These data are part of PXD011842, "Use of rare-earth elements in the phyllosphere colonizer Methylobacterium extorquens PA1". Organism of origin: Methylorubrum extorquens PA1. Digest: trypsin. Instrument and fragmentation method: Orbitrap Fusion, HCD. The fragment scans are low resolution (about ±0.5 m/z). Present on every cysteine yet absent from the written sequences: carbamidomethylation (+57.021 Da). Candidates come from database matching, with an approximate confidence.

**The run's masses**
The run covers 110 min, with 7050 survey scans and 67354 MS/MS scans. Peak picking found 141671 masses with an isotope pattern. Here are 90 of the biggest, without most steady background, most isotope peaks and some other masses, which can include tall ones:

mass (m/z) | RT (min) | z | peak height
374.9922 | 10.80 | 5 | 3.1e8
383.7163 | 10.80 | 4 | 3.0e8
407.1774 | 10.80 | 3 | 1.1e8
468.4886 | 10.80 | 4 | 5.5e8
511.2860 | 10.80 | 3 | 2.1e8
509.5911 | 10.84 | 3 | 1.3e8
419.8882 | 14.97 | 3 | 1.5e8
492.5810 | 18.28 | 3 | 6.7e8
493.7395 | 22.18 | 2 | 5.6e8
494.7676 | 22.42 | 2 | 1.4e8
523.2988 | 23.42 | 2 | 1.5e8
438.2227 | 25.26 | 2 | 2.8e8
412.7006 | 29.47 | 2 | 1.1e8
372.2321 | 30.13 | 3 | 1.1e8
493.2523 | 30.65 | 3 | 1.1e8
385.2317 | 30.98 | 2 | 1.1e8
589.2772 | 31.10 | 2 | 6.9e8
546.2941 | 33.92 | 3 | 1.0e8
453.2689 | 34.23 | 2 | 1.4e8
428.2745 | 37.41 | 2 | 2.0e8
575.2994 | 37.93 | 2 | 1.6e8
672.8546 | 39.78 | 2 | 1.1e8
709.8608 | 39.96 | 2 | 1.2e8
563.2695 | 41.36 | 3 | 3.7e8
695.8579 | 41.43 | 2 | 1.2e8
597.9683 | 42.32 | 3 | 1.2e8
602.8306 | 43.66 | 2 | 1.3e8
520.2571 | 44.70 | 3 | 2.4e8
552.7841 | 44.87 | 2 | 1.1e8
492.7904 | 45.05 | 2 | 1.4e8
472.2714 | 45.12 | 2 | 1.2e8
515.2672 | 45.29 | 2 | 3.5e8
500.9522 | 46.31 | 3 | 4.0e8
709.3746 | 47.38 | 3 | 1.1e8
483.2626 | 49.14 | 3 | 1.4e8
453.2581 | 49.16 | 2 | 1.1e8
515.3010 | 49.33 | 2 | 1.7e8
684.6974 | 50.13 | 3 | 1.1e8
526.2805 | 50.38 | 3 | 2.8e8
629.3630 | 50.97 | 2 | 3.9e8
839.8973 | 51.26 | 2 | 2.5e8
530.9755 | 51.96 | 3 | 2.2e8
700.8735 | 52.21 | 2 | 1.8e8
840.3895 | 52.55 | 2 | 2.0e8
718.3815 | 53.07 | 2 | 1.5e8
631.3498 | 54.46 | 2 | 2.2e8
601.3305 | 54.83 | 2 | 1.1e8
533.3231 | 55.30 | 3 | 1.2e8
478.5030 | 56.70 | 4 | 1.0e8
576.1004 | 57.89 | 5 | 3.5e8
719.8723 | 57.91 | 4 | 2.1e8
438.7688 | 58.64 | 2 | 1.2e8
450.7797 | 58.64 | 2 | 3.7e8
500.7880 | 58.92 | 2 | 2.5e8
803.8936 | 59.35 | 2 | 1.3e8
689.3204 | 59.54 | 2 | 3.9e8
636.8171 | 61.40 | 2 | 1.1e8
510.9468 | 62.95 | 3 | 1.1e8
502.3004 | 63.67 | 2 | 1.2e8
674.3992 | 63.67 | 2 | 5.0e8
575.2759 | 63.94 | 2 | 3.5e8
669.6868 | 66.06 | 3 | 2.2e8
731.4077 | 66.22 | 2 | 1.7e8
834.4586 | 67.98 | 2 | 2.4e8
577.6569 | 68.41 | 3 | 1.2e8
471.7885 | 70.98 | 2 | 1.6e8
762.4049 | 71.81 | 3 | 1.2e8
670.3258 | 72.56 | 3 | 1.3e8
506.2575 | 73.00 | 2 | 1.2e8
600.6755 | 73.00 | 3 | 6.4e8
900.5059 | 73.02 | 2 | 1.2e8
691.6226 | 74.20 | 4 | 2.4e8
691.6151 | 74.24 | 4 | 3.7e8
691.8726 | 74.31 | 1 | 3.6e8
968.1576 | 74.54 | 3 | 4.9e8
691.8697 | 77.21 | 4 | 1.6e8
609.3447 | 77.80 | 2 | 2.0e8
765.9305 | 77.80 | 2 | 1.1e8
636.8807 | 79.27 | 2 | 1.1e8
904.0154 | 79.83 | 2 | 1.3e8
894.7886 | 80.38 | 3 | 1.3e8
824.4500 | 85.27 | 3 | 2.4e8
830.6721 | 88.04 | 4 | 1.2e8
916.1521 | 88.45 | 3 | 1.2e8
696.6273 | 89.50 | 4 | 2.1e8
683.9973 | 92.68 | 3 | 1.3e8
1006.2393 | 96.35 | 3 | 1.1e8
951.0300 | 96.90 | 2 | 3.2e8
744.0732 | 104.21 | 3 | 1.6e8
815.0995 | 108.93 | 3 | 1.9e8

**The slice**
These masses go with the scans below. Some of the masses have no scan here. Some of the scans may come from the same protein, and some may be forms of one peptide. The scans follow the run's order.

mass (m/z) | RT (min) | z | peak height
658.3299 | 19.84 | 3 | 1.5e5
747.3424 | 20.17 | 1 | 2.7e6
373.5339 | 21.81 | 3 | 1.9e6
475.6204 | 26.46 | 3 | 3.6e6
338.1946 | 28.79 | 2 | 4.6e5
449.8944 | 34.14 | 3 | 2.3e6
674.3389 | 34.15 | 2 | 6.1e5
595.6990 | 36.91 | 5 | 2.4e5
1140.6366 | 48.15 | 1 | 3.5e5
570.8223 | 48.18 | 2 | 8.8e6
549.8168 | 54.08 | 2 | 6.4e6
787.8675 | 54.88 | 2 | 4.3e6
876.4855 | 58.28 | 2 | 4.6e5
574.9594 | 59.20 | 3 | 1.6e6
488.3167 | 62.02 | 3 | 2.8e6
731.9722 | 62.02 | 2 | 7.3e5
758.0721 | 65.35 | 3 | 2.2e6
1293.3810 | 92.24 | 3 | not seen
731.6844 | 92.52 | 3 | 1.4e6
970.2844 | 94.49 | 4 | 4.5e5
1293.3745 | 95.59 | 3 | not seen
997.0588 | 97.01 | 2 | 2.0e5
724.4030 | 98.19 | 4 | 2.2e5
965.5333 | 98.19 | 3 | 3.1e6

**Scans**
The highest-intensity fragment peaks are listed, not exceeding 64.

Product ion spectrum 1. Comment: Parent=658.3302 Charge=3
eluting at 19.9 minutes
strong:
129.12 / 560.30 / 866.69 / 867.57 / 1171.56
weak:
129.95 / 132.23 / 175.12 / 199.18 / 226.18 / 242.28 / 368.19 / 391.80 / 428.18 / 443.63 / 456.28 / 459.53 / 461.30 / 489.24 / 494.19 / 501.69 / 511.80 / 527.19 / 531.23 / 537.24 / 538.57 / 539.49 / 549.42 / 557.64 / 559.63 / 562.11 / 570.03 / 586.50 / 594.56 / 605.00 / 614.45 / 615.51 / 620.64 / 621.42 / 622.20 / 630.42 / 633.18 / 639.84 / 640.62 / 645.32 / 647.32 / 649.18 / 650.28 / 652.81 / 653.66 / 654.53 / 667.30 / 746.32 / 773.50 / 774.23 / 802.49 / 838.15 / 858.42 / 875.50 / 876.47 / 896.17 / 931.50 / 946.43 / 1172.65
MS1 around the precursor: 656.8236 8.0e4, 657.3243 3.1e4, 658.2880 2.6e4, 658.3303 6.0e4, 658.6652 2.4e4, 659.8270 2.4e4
Possible identities:
1) LKGETMAAPKAEGEAGEGAR (prob. 99%)
Source protein: Cytochrome c-type biogenesis protein CcmI (Mchl_1683, B7KTL9, Methylorubrum extorquens)
Assignments:
* 175.12 = y1
* 242.28 = b2
* 428.18 = b4
* 489.24 = y5
* 557.64 = b17+++
* 560.30 = y6
* 586.50 = y12++
* 614.45 = b12++
* 620.64 = y19+++
* 746.32 = y8
* 773.50 = y16++
* 802.49 = b8
* 838.15 = y17++
* 866.69 = y18++
* 875.50 = y9
* 946.43 = y10
* 1171.56 = y12
* 1172.65 = y12 13C

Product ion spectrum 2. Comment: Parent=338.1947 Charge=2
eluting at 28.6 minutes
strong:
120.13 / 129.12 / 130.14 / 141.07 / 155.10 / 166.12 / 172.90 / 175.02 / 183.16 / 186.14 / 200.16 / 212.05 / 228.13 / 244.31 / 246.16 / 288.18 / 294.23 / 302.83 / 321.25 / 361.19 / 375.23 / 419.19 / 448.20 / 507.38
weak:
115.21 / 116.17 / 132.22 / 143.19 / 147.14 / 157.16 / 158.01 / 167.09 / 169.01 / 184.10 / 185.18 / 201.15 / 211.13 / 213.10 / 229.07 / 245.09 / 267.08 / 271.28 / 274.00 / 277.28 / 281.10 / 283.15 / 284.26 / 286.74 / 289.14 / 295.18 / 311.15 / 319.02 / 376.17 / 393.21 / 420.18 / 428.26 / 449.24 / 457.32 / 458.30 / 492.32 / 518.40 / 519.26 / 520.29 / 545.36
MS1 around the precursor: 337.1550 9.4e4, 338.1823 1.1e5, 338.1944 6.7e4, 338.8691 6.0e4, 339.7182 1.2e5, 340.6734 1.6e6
Possible identities: no confident match

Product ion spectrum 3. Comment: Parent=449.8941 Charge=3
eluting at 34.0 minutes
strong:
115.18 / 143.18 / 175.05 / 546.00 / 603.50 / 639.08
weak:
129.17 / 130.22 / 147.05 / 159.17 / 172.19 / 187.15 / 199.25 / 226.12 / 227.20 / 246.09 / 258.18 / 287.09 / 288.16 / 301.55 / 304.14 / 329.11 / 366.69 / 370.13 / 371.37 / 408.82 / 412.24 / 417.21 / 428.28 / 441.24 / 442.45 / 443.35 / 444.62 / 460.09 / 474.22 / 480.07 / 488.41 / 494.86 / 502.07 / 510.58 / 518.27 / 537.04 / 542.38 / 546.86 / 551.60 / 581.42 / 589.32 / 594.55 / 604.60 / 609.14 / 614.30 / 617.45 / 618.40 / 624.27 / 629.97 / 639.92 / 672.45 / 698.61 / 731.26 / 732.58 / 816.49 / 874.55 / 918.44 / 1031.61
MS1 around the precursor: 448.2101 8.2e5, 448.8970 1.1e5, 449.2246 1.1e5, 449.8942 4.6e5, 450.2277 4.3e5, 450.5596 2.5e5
Possible identities:
1) AADAMRDVTLER (prob. 99%)
Source protein: Ribonuclease PH (rph, A9VZR7, Methylorubrum extorquens)
Assignments:
* 115.18 = a2
* 143.18 = b2
* 175.05 = y1
* 258.18 = b3
* 304.14 = y2
* 329.11 = b4
* 417.21 = y3
* 460.09 = b5
* 518.27 = y4
* 546.00 = y9++
* 594.55 = y10-H2O++
* 603.50 = y10++
* 617.45 = y5
* 618.40 = y5 13C
* 639.08 = y11++
* 731.26 = b7

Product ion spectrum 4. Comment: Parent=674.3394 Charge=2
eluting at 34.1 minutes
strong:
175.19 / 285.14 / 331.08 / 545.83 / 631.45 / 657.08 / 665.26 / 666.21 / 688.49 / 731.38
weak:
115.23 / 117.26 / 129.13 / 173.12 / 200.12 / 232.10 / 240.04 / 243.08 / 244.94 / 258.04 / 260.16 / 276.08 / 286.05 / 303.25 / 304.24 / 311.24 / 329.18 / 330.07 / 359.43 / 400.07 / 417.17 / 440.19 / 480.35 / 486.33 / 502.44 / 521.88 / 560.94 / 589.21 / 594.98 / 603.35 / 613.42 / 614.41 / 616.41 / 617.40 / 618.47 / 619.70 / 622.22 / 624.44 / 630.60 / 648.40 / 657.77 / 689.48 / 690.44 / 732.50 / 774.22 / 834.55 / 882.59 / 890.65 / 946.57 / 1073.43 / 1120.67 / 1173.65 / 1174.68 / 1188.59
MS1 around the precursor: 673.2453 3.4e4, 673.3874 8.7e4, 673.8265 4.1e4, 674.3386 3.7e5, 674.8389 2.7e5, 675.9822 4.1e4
The same neutral mass as scan 3, at another charge and at about the same time. Recurring here: that scan's b4, b7, y1, y2, y3, y5, y9++ and y10++.
Possible identities:
1) AADAMRDVTLER (prob. 99%)
Source protein: Ribonuclease PH (rph, A9VZR7, Methylorubrum extorquens)
Assignments:
* 115.23 = a2
* 175.19 = y1
* 240.04 = b3-H2O
* 258.04 = b3
* 304.24 = y2
* 311.24 = b4-H2O
* 329.18 = b4
* 417.17 = y3
* 545.83 = y9++
* 603.35 = y10++
* 616.41 = b6
* 617.40 = y5
* 618.47 = y5 13C
* 665.26 = precursor-H2O++
* 731.38 = b7
* 1173.65 = b11
* 1174.68 = b11 13C
* 1188.59 = y10-NH3

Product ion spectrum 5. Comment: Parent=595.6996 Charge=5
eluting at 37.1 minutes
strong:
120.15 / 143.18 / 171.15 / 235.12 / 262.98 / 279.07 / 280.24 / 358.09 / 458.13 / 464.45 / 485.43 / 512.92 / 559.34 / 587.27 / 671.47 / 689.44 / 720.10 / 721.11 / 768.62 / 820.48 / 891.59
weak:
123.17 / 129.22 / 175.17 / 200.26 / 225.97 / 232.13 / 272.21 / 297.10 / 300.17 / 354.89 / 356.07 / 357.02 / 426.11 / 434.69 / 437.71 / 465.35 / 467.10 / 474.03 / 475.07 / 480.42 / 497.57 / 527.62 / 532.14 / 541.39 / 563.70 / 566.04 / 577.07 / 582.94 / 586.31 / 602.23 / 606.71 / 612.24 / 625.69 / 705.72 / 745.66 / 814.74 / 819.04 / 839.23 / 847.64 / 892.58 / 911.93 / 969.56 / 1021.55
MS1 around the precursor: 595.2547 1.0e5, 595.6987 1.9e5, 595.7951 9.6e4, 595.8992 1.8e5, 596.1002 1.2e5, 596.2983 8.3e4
Possible identities:
1) FDAQAHELGLAGAGTPPPKAENSEKPGER (prob. 99%)
Source protein: Cytochrome c-type biogenesis protein CcmI (Mchl_1683, B7KTL9, Methylorubrum extorquens)
Assignments:
* 120.15 = imm(F)
* 175.17 = y1
* 262.98 = b2
* 458.13 = y4
* 485.43 = b9++
* 512.92 = y14+++
* 586.31 = y5
* 671.47 = y12++
* 720.10 = b15++ or y13++
* 768.62 = y14++ or b16++
* 819.04 = y15++
* 847.64 = y16++

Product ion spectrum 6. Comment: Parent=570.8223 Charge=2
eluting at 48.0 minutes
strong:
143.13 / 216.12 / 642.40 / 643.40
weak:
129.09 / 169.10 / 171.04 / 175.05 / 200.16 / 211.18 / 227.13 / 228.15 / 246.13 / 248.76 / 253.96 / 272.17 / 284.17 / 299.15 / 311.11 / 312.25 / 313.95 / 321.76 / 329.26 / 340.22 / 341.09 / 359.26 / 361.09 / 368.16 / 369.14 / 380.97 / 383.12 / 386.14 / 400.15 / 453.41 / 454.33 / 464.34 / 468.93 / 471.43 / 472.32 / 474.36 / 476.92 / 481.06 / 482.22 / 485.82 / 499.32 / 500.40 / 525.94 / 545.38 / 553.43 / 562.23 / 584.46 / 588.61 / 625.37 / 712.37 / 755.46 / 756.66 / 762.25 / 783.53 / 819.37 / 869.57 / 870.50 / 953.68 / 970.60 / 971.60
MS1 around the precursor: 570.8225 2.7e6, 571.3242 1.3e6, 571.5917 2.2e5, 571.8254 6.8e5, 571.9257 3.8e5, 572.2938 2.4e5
Possible identities:
1) AVTNLPALGER (prob. 99%)
Source protein: Ribonuclease PH (rph, A9VZR7, Methylorubrum extorquens)
Assignments:
* 143.13 = a2
* 171.04 = b2
* 175.05 = y1
* 272.17 = b3
* 321.76 = y6++
* 361.09 = y3
* 368.16 = b4-H2O
* 369.14 = b4-NH3
* 386.14 = b4
* 474.36 = y4
* 482.22 = b5-NH3
* 485.82 = y9++
* 499.32 = b5
* 500.40 = b5 13C
* 545.38 = y5
* 625.37 = y6-NH3
* 642.40 = y6
* 643.40 = y6 13C
* 755.46 = y7
* 869.57 = y8
* 870.50 = y8 13C
* 953.68 = y9-NH3
* 970.60 = y9
* 971.60 = y9 13C

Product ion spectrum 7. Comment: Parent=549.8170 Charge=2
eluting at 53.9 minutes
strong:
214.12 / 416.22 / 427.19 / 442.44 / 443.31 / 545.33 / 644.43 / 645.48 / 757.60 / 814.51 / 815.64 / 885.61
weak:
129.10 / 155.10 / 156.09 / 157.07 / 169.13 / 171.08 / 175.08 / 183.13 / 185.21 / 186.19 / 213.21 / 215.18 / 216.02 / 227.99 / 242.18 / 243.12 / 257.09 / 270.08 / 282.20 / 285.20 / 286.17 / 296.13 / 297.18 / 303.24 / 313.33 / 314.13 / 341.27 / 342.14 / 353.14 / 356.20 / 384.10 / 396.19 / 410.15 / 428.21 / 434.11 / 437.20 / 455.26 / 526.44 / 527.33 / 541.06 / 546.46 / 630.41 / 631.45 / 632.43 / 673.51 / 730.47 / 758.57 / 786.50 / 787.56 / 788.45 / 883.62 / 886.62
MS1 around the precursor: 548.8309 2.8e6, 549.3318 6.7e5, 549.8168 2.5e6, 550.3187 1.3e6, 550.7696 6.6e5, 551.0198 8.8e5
Possible identities:
1) GGVAGLVELQR (prob. 99%)
Source protein: Ribonuclease PH (rph, A9VZR7, Methylorubrum extorquens)
Assignments:
* 175.08 = y1
* 214.12 = b3
* 257.09 = a4
* 285.20 = b4
* 303.24 = y2
* 342.14 = b5
* 416.22 = y3
* 437.20 = b6-H2O
* 443.31 = y8++
* 455.26 = b6
* 545.33 = y4
* 546.46 = y4 13C
* 644.43 = y5
* 645.48 = y5 13C
* 757.60 = y6
* 758.57 = y6 13C
* 814.51 = y7
* 815.64 = y7 13C
* 885.61 = y8
* 886.62 = y8 13C

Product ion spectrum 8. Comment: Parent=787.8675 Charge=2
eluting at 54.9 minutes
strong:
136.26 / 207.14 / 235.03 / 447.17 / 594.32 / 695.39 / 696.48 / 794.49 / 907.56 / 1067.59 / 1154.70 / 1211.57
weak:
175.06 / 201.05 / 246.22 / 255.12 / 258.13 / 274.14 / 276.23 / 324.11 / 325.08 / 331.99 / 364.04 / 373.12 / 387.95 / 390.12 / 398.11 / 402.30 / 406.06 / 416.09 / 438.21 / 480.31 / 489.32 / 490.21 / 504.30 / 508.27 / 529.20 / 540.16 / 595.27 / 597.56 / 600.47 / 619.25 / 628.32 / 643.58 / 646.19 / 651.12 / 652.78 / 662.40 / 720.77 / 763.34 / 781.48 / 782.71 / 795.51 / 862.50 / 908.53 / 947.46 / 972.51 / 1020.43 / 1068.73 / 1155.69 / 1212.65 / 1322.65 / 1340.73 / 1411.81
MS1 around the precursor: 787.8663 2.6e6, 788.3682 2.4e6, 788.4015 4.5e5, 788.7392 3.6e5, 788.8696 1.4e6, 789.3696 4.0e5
Possible identities:
1) YAEGSCLVTFGNTR (prob. 99%)
Source protein: Ribonuclease PH (rph, A9VZR7, Methylorubrum extorquens)
Assignments:
* 175.06 = y1
* 207.14 = a2
* 235.03 = b2
* 258.13 = y2-H2O
* 276.23 = y2
* 364.04 = b3
* 373.12 = y3-NH3
* 390.12 = y3
* 447.17 = y4
* 480.31 = a5
* 490.21 = b5-H2O
* 508.27 = b5
* 594.32 = y5
* 595.27 = y5 13C
* 695.39 = y6
* 696.48 = y6 13C
* 763.34 = b7-H2O
* 781.48 = b7
* 794.49 = y7
* 795.51 = y7 13C
* 862.50 = b8-H2O
* 907.56 = y8
* 908.53 = y8 13C
* 1067.59 = y9
* 1068.73 = y9 13C
* 1154.70 = y10
* 1155.69 = y10 13C
* 1211.57 = y11
* 1212.65 = y11 13C
* 1322.65 = y12-H2O
* 1340.73 = y12
* 1411.81 = y13

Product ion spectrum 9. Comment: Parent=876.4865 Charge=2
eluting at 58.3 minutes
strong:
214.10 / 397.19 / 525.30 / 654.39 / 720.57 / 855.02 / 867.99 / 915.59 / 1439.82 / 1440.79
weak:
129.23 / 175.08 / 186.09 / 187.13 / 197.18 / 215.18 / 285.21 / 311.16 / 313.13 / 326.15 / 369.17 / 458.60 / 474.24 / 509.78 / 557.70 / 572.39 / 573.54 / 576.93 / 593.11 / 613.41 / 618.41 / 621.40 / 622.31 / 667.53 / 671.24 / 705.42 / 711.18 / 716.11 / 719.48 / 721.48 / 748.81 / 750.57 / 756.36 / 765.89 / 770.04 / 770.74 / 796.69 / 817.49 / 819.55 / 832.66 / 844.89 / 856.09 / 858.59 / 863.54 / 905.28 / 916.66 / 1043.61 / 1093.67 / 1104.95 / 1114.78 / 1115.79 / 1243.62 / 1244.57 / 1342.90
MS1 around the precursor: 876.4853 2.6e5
Possible identities: no confident match

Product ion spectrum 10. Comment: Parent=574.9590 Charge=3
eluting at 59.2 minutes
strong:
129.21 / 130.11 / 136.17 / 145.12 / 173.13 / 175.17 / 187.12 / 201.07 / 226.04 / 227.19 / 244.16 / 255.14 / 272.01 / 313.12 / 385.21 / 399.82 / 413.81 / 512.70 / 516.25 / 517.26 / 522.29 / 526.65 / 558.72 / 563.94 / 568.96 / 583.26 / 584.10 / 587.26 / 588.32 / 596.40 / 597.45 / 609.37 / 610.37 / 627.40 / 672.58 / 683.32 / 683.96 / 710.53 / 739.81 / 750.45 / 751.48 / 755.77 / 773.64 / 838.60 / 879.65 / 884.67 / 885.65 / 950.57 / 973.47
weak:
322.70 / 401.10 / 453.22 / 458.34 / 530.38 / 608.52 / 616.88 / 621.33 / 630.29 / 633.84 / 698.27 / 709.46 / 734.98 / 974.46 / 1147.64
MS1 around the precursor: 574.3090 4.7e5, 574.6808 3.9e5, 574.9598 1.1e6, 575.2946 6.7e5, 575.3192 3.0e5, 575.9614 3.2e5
Possible identities:
1) GSGKGWVTAEYAMLPR (prob. 99%)
Source protein: Ribonuclease PH (rph, A9VZR7, Methylorubrum extorquens)
Assignments:
* 136.17 = imm(Y)
* 145.12 = b2
* 175.17 = y1
* 255.14 = y2-NH3
* 272.01 = y2
* 313.12 = b4-NH3
* 385.21 = y3
* 413.81 = b9-H2O++
* 516.25 = y4
* 517.26 = y4 13C
* 526.65 = y9++
* 587.26 = y5
* 588.32 = y5 13C
* 750.45 = y6
* 751.48 = y6 13C
* 879.65 = y7
* 950.57 = y8
* 973.47 = b10
* 974.46 = b10 13C

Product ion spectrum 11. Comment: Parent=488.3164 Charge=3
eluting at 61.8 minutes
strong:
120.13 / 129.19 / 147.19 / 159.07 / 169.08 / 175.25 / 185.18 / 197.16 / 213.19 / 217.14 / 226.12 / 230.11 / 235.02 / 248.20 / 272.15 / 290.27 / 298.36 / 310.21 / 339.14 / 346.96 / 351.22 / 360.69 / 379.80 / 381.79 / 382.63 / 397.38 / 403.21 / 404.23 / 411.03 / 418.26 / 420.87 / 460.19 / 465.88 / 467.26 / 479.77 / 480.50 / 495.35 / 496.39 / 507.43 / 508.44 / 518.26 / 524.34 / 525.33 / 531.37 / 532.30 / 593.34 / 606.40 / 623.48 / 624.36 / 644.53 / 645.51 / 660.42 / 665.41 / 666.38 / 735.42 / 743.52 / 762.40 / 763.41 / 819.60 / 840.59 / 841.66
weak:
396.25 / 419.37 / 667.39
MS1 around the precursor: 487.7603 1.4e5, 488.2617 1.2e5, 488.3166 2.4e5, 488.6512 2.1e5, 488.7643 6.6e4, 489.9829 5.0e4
Possible identities:
1) KPIQGVPVLLGITK (prob. 99%)
Source protein: DNA-directed RNA polymerase subunit beta' (rpoC, A9W8N9, Methylorubrum extorquens)
Assignments:
* 129.19 = y1-H2O
* 147.19 = y1
* 226.12 = b2
* 248.20 = y2
* 360.69 = b7++
* 418.26 = y4
* 419.37 = y4 13C
* 420.87 = y8++
* 467.26 = b4 or b9++
* 496.39 = a5
* 524.34 = b5
* 525.33 = b5 13C
* 531.37 = y5
* 606.40 = b6-NH3
* 623.48 = b6
* 624.36 = b6 13C
* 644.53 = y6
* 645.51 = y6 13C
* 743.52 = y7
* 819.60 = b8
* 840.59 = y8

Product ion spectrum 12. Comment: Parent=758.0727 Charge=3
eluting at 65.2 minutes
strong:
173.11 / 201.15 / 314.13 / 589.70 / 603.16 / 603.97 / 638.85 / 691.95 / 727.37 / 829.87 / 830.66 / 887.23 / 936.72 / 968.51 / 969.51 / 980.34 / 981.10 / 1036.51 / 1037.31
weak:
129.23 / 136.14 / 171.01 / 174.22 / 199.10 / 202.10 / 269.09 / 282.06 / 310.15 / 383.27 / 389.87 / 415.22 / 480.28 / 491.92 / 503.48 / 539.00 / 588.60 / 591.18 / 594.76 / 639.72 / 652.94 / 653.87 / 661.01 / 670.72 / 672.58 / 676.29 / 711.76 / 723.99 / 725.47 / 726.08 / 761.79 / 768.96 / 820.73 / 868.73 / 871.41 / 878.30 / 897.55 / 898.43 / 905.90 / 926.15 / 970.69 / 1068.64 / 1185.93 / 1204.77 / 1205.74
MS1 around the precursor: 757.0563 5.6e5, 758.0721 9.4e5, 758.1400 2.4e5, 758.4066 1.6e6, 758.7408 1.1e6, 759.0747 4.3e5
Possible identities:
1) SIISVDPLKDHVAAVSCGIYK (prob. 99%)
Source protein: Ribonuclease PH (rph, A9VZR7, Methylorubrum extorquens)
Assignments:
* 136.14 = imm(Y)
* 173.11 = a2
* 201.15 = b2
* 310.15 = y2
* 314.13 = b3
* 383.27 = b4-H2O
* 480.28 = y4
* 603.16 = y11++ or b11++
* 652.94 = b12++
* 653.87 = y18+++
* 723.99 = b14++
* 727.37 = y6
* 829.87 = y15++
* 887.23 = y16++
* 897.55 = y8
* 898.43 = y8 13C
* 936.72 = y17++
* 968.51 = y9
* 969.51 = y9 13C
* 980.34 = y18++
* 1036.51 = y19++
* 1068.64 = b10
* 1204.77 = y11
* 1205.74 = b11

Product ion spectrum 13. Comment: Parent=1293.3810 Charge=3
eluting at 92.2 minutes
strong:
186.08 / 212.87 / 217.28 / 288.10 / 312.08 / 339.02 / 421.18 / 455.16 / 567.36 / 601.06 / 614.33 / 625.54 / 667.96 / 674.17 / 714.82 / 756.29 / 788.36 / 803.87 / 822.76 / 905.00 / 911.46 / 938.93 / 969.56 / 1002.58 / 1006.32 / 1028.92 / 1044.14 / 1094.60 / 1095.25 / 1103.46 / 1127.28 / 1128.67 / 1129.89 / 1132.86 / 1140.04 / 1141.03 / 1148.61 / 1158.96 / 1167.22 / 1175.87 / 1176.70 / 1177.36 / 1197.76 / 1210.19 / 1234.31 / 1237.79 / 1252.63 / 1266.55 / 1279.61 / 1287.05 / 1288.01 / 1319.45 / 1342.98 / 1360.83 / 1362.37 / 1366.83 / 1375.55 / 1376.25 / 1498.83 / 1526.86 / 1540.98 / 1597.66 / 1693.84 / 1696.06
Possible identities:
1) VLTEAAVNGKVDTLDGLKEN[Deamidated]VIVGSLIPAGTGSLAADIR (prob. 55%)
2) VLTEAAVNGKVDTLDGLKENVIVGSLIPAGTGSLAADIR with an M+1 precursor (prob. 15%)
Deamidation and a 13C precursor both add about 1 Da.
Source protein: DNA-directed RNA polymerase subunit beta' (rpoC, A9W8N9, Methylorubrum extorquens), if the peptide is right
Assignments (best match):
* 288.10 = y2
* 567.36 = b6-H2O
* 1128.67 = y12
* 1141.03 = b22++
* 1148.61 = y23++
* 1197.76 = b12 or b37+++
* 1210.19 = b24-H2O++
* 1234.31 = y25++
* 1319.45 = b26++
* 1366.83 = b27-H2O++
* 1375.55 = b27++
* 1498.83 = y16
* 1526.86 = b15
* 1540.98 = y31++
* 1597.66 = y17 or y32++
* 1693.84 = b35-H2O++ or y18-NH3

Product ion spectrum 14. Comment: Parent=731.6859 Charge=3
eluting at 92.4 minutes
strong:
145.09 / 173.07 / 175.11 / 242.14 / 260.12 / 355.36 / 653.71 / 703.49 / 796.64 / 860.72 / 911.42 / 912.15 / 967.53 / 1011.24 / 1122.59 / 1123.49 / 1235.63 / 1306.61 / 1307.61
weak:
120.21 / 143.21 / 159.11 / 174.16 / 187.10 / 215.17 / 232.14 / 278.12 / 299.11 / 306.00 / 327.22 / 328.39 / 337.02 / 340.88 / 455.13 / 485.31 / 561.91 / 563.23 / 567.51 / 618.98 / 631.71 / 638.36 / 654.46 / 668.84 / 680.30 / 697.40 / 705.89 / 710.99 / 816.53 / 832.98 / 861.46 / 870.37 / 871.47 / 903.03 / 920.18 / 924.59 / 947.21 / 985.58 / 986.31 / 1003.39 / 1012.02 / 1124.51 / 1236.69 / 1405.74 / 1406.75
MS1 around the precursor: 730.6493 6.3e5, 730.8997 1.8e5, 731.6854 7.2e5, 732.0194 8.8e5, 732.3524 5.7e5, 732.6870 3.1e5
Possible identities:
1) TASITGAWVALHDCFAWMR (prob. 99%)
Source protein: Ribonuclease PH (rph, A9VZR7, Methylorubrum extorquens)
Assignments:
* 120.21 = imm(F)
* 145.09 = a2
* 159.11 = imm(W)
* 173.07 = b2
* 175.11 = y1
* 187.10 = b4++
* 232.14 = a3
* 242.14 = b3-H2O
* 260.12 = b3
* 561.91 = y8++
* 563.23 = y4
* 703.49 = y11++
* 796.64 = y12++
* 860.72 = y14++
* 870.37 = y6
* 911.42 = y15++
* 967.53 = y16++
* 985.58 = y7
* 1011.24 = y17++
* 1122.59 = y8
* 1123.49 = y8 13C
* 1235.63 = y9
* 1236.69 = y9 13C
* 1306.61 = y10
* 1307.61 = y10 13C
* 1405.74 = y11
* 1406.75 = y11 13C

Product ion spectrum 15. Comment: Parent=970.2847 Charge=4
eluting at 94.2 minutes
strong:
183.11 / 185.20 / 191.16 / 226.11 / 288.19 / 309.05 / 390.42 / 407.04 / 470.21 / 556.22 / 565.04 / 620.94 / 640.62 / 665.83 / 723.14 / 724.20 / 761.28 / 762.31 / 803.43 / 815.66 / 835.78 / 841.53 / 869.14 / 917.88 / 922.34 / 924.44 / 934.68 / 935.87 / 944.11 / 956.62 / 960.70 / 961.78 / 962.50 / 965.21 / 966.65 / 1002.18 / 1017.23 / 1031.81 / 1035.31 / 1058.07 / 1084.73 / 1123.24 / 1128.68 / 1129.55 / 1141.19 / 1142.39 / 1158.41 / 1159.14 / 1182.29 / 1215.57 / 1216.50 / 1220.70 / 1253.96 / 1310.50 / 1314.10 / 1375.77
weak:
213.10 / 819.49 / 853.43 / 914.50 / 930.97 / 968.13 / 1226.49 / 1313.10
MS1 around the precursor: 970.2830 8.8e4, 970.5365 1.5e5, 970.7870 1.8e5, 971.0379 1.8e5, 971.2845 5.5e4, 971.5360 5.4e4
Possible identities:
1) VLTEAAVN[Deamidated]GKVDTLDGLKENVIVGSLIPAGTGSLAADIR (prob. 75%)
2) VLTEAAVNGKVDTLDGLKEN[Deamidated]VIVGSLIPAGTGSLAADIR (prob. 5%)
Positional isomers that this scan does not fully resolve.
Source protein: DNA-directed RNA polymerase subunit beta' (rpoC, A9W8N9, Methylorubrum extorquens)
Assignments (best match):
* 185.20 = a2
* 213.10 = b2
* 288.19 = y2
* 565.04 = y12++
* 917.88 = b27+++
* 956.62 = a10
* 960.70 = y10
* 962.50 = y20++
* 966.65 = b10-H2O
* 1031.81 = y11
* 1035.31 = b20++
* 1084.73 = b21++
* 1128.68 = y12
* 1129.55 = y12 13C
* 1141.19 = b22++
* 1253.96 = b25-H2O++
* 1310.50 = b26-H2O++
* 1375.77 = b27++

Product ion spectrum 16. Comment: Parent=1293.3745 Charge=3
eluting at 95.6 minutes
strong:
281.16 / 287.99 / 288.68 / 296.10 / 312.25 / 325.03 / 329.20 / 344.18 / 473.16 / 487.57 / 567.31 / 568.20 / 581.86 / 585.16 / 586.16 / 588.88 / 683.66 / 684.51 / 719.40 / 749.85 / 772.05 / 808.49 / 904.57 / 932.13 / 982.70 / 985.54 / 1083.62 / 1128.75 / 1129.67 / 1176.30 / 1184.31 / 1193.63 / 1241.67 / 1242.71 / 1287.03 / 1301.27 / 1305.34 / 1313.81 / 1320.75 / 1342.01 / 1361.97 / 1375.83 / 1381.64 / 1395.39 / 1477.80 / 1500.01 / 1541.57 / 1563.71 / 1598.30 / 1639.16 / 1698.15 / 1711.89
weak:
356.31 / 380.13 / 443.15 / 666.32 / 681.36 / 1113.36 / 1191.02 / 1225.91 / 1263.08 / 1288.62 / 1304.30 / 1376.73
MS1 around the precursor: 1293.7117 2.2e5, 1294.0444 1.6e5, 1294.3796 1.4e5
Possible identities:
1) VLTEAAVN[Deamidated]GKVDTLDGLKENVIVGSLIPAGTGSLAADIR (prob. 40%)
Source protein: DNA-directed RNA polymerase subunit beta' (rpoC, A9W8N9, Methylorubrum extorquens), if the peptide is right
Assignments:
* 287.99 = y2
* 443.15 = b4
* 567.31 = b6-H2O
* 1083.62 = b11
* 1128.75 = y12
* 1129.67 = y12 13C
* 1176.30 = y24++
* 1191.02 = b23++
* 1241.67 = y13
* 1263.08 = b25++
* 1375.83 = b27++
* 1598.30 = y32++
* 1698.15 = b17

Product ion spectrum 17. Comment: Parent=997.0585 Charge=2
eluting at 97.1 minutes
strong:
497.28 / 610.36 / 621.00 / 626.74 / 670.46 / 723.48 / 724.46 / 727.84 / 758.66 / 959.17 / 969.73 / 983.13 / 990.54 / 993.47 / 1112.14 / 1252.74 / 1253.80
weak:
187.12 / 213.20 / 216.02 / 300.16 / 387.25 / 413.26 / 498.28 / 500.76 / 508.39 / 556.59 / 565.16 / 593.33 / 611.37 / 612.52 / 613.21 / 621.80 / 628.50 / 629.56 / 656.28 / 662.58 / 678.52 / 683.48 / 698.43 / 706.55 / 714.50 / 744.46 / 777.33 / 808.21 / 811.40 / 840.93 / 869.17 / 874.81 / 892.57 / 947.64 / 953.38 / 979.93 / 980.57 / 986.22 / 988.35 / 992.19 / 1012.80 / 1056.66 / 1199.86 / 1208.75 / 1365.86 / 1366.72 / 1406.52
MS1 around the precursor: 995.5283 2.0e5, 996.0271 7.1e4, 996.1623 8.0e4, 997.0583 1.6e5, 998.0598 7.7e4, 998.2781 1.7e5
Possible identities:
1) EGINTLLPVAQVGGDLIGAR (prob. 90%)
Source protein: HpnL family protein (KEC54_18970, A0AAX3WAN3, Methylorubrum extorquens)
Assignments:
* 187.12 = b2
* 300.16 = b3
* 497.28 = b5-H2O
* 610.36 = b6-H2O
* 626.74 = y13++
* 628.50 = b6
* 683.48 = y14++ or y7-H2O
* 723.48 = b7-H2O
* 724.46 = b7-NH3
* 758.66 = y8
* 988.35 = precursor-H2O++
* 990.54 = b10-H2O
* 1056.66 = y11
* 1252.74 = y13
* 1253.80 = y13 13C
* 1365.86 = y14
* 1366.72 = y14 13C

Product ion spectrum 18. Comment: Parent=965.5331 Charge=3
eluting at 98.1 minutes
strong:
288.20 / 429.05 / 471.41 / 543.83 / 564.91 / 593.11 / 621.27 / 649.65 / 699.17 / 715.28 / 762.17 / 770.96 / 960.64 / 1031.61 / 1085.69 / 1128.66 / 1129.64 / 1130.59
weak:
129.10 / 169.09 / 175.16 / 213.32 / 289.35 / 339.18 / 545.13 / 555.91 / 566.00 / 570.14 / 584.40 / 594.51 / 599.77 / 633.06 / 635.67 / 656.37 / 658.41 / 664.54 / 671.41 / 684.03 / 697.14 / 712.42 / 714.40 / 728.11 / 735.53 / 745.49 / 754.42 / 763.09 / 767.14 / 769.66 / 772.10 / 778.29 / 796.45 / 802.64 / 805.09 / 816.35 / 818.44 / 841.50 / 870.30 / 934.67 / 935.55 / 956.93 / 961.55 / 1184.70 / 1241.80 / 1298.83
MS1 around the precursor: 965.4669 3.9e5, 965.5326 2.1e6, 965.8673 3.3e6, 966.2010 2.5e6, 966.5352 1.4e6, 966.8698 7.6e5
Possible identities:
1) VDTLDGLKENVIVGSLIPAGTGSLAADIR (prob. 99%)
Source protein: DNA-directed RNA polymerase subunit beta' (rpoC, A9W8N9, Methylorubrum extorquens)
Assignments:
* 175.16 = y1
* 288.20 = y2 or a3
* 564.91 = y12++
* 593.11 = b11++
* 649.65 = b12++
* 658.41 = y6
* 699.17 = b13++
* 714.40 = b7
* 745.49 = y7
* 762.17 = b15-H2O++
* 770.96 = b15++
* 802.64 = y8
* 960.64 = y10
* 961.55 = y10 13C
* 1031.61 = y11
* 1085.69 = b10
* 1128.66 = y12
* 1129.64 = y12 13C
* 1184.70 = b11
* 1241.80 = y13

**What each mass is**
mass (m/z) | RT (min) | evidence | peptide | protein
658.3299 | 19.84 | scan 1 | LKGETMAAPKAEGEAGEGAR | Cytochrome c-type biogenesis protein CcmI (B7KTL9)
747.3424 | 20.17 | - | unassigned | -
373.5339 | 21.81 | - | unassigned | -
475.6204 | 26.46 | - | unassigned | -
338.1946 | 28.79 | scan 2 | unassigned | -
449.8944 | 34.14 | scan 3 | AADAMRDVTLER | rph
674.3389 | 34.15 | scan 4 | AADAMRDVTLER | rph
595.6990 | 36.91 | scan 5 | FDAQAHELGLAGAGTPPPKAENSEKPGER | Cytochrome c-type biogenesis protein CcmI (B7KTL9)
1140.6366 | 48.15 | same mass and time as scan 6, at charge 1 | AVTNLPALGER | rph
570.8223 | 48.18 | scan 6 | AVTNLPALGER | rph
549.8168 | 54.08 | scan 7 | GGVAGLVELQR | rph
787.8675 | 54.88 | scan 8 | YAEGSCLVTFGNTR | rph
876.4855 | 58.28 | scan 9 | unassigned | -
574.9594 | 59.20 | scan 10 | GSGKGWVTAEYAMLPR | rph
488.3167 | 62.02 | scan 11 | KPIQGVPVLLGITK | rpoC
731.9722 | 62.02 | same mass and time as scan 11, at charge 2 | KPIQGVPVLLGITK | rpoC
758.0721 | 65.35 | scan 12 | SIISVDPLKDHVAAVSCGIYK | rph
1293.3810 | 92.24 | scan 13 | VLTEAAVNGKVDTLDGLKEN[Deamidated]VIVGSLIPAGTGSLAADIR (uncertain) | rpoC, if the peptide is right
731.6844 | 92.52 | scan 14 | TASITGAWVALHDCFAWMR | rph
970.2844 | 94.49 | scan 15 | VLTEAAVN[Deamidated]GKVDTLDGLKENVIVGSLIPAGTGSLAADIR (site uncertain) | rpoC
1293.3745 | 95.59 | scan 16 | VLTEAAVN[Deamidated]GKVDTLDGLKENVIVGSLIPAGTGSLAADIR (only a guess) | rpoC, if the peptide is right
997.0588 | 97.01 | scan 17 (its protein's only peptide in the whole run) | EGINTLLPVAQVGGDLIGAR | HpnL family protein (A0AAX3WAN3) (rests on one peptide)
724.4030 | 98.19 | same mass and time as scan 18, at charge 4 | VDTLDGLKENVIVGSLIPAGTGSLAADIR | rpoC
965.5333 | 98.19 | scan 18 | VDTLDGLKENVIVGSLIPAGTGSLAADIR | rpoC

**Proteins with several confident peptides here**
- Scans 1 and 5: 2 peptides of Cytochrome c-type biogenesis protein CcmI (Mchl_1683, B7KTL9, Methylorubrum extorquens). These scans cover residues 286-305 and 399-427 of its 523 residues.
- Scans 3, 4, 6, 7, 8, 10, 12 and 14: 7 peptides of Ribonuclease PH (rph, A9VZR7, Methylorubrum extorquens). These scans cover residues 7-18, 23-36, 53-68, 100-110, 127-145, 148-168 and 223-233 of its 237 residues.
- Scans 11, 15 and 18: 3 peptides of DNA-directed RNA polymerase subunit beta' (rpoC, A9W8N9, Methylorubrum extorquens). These scans cover residues 1300-1313 and 1333-1371 of its 1405 residues. Scans 13 and 16 may belong here too.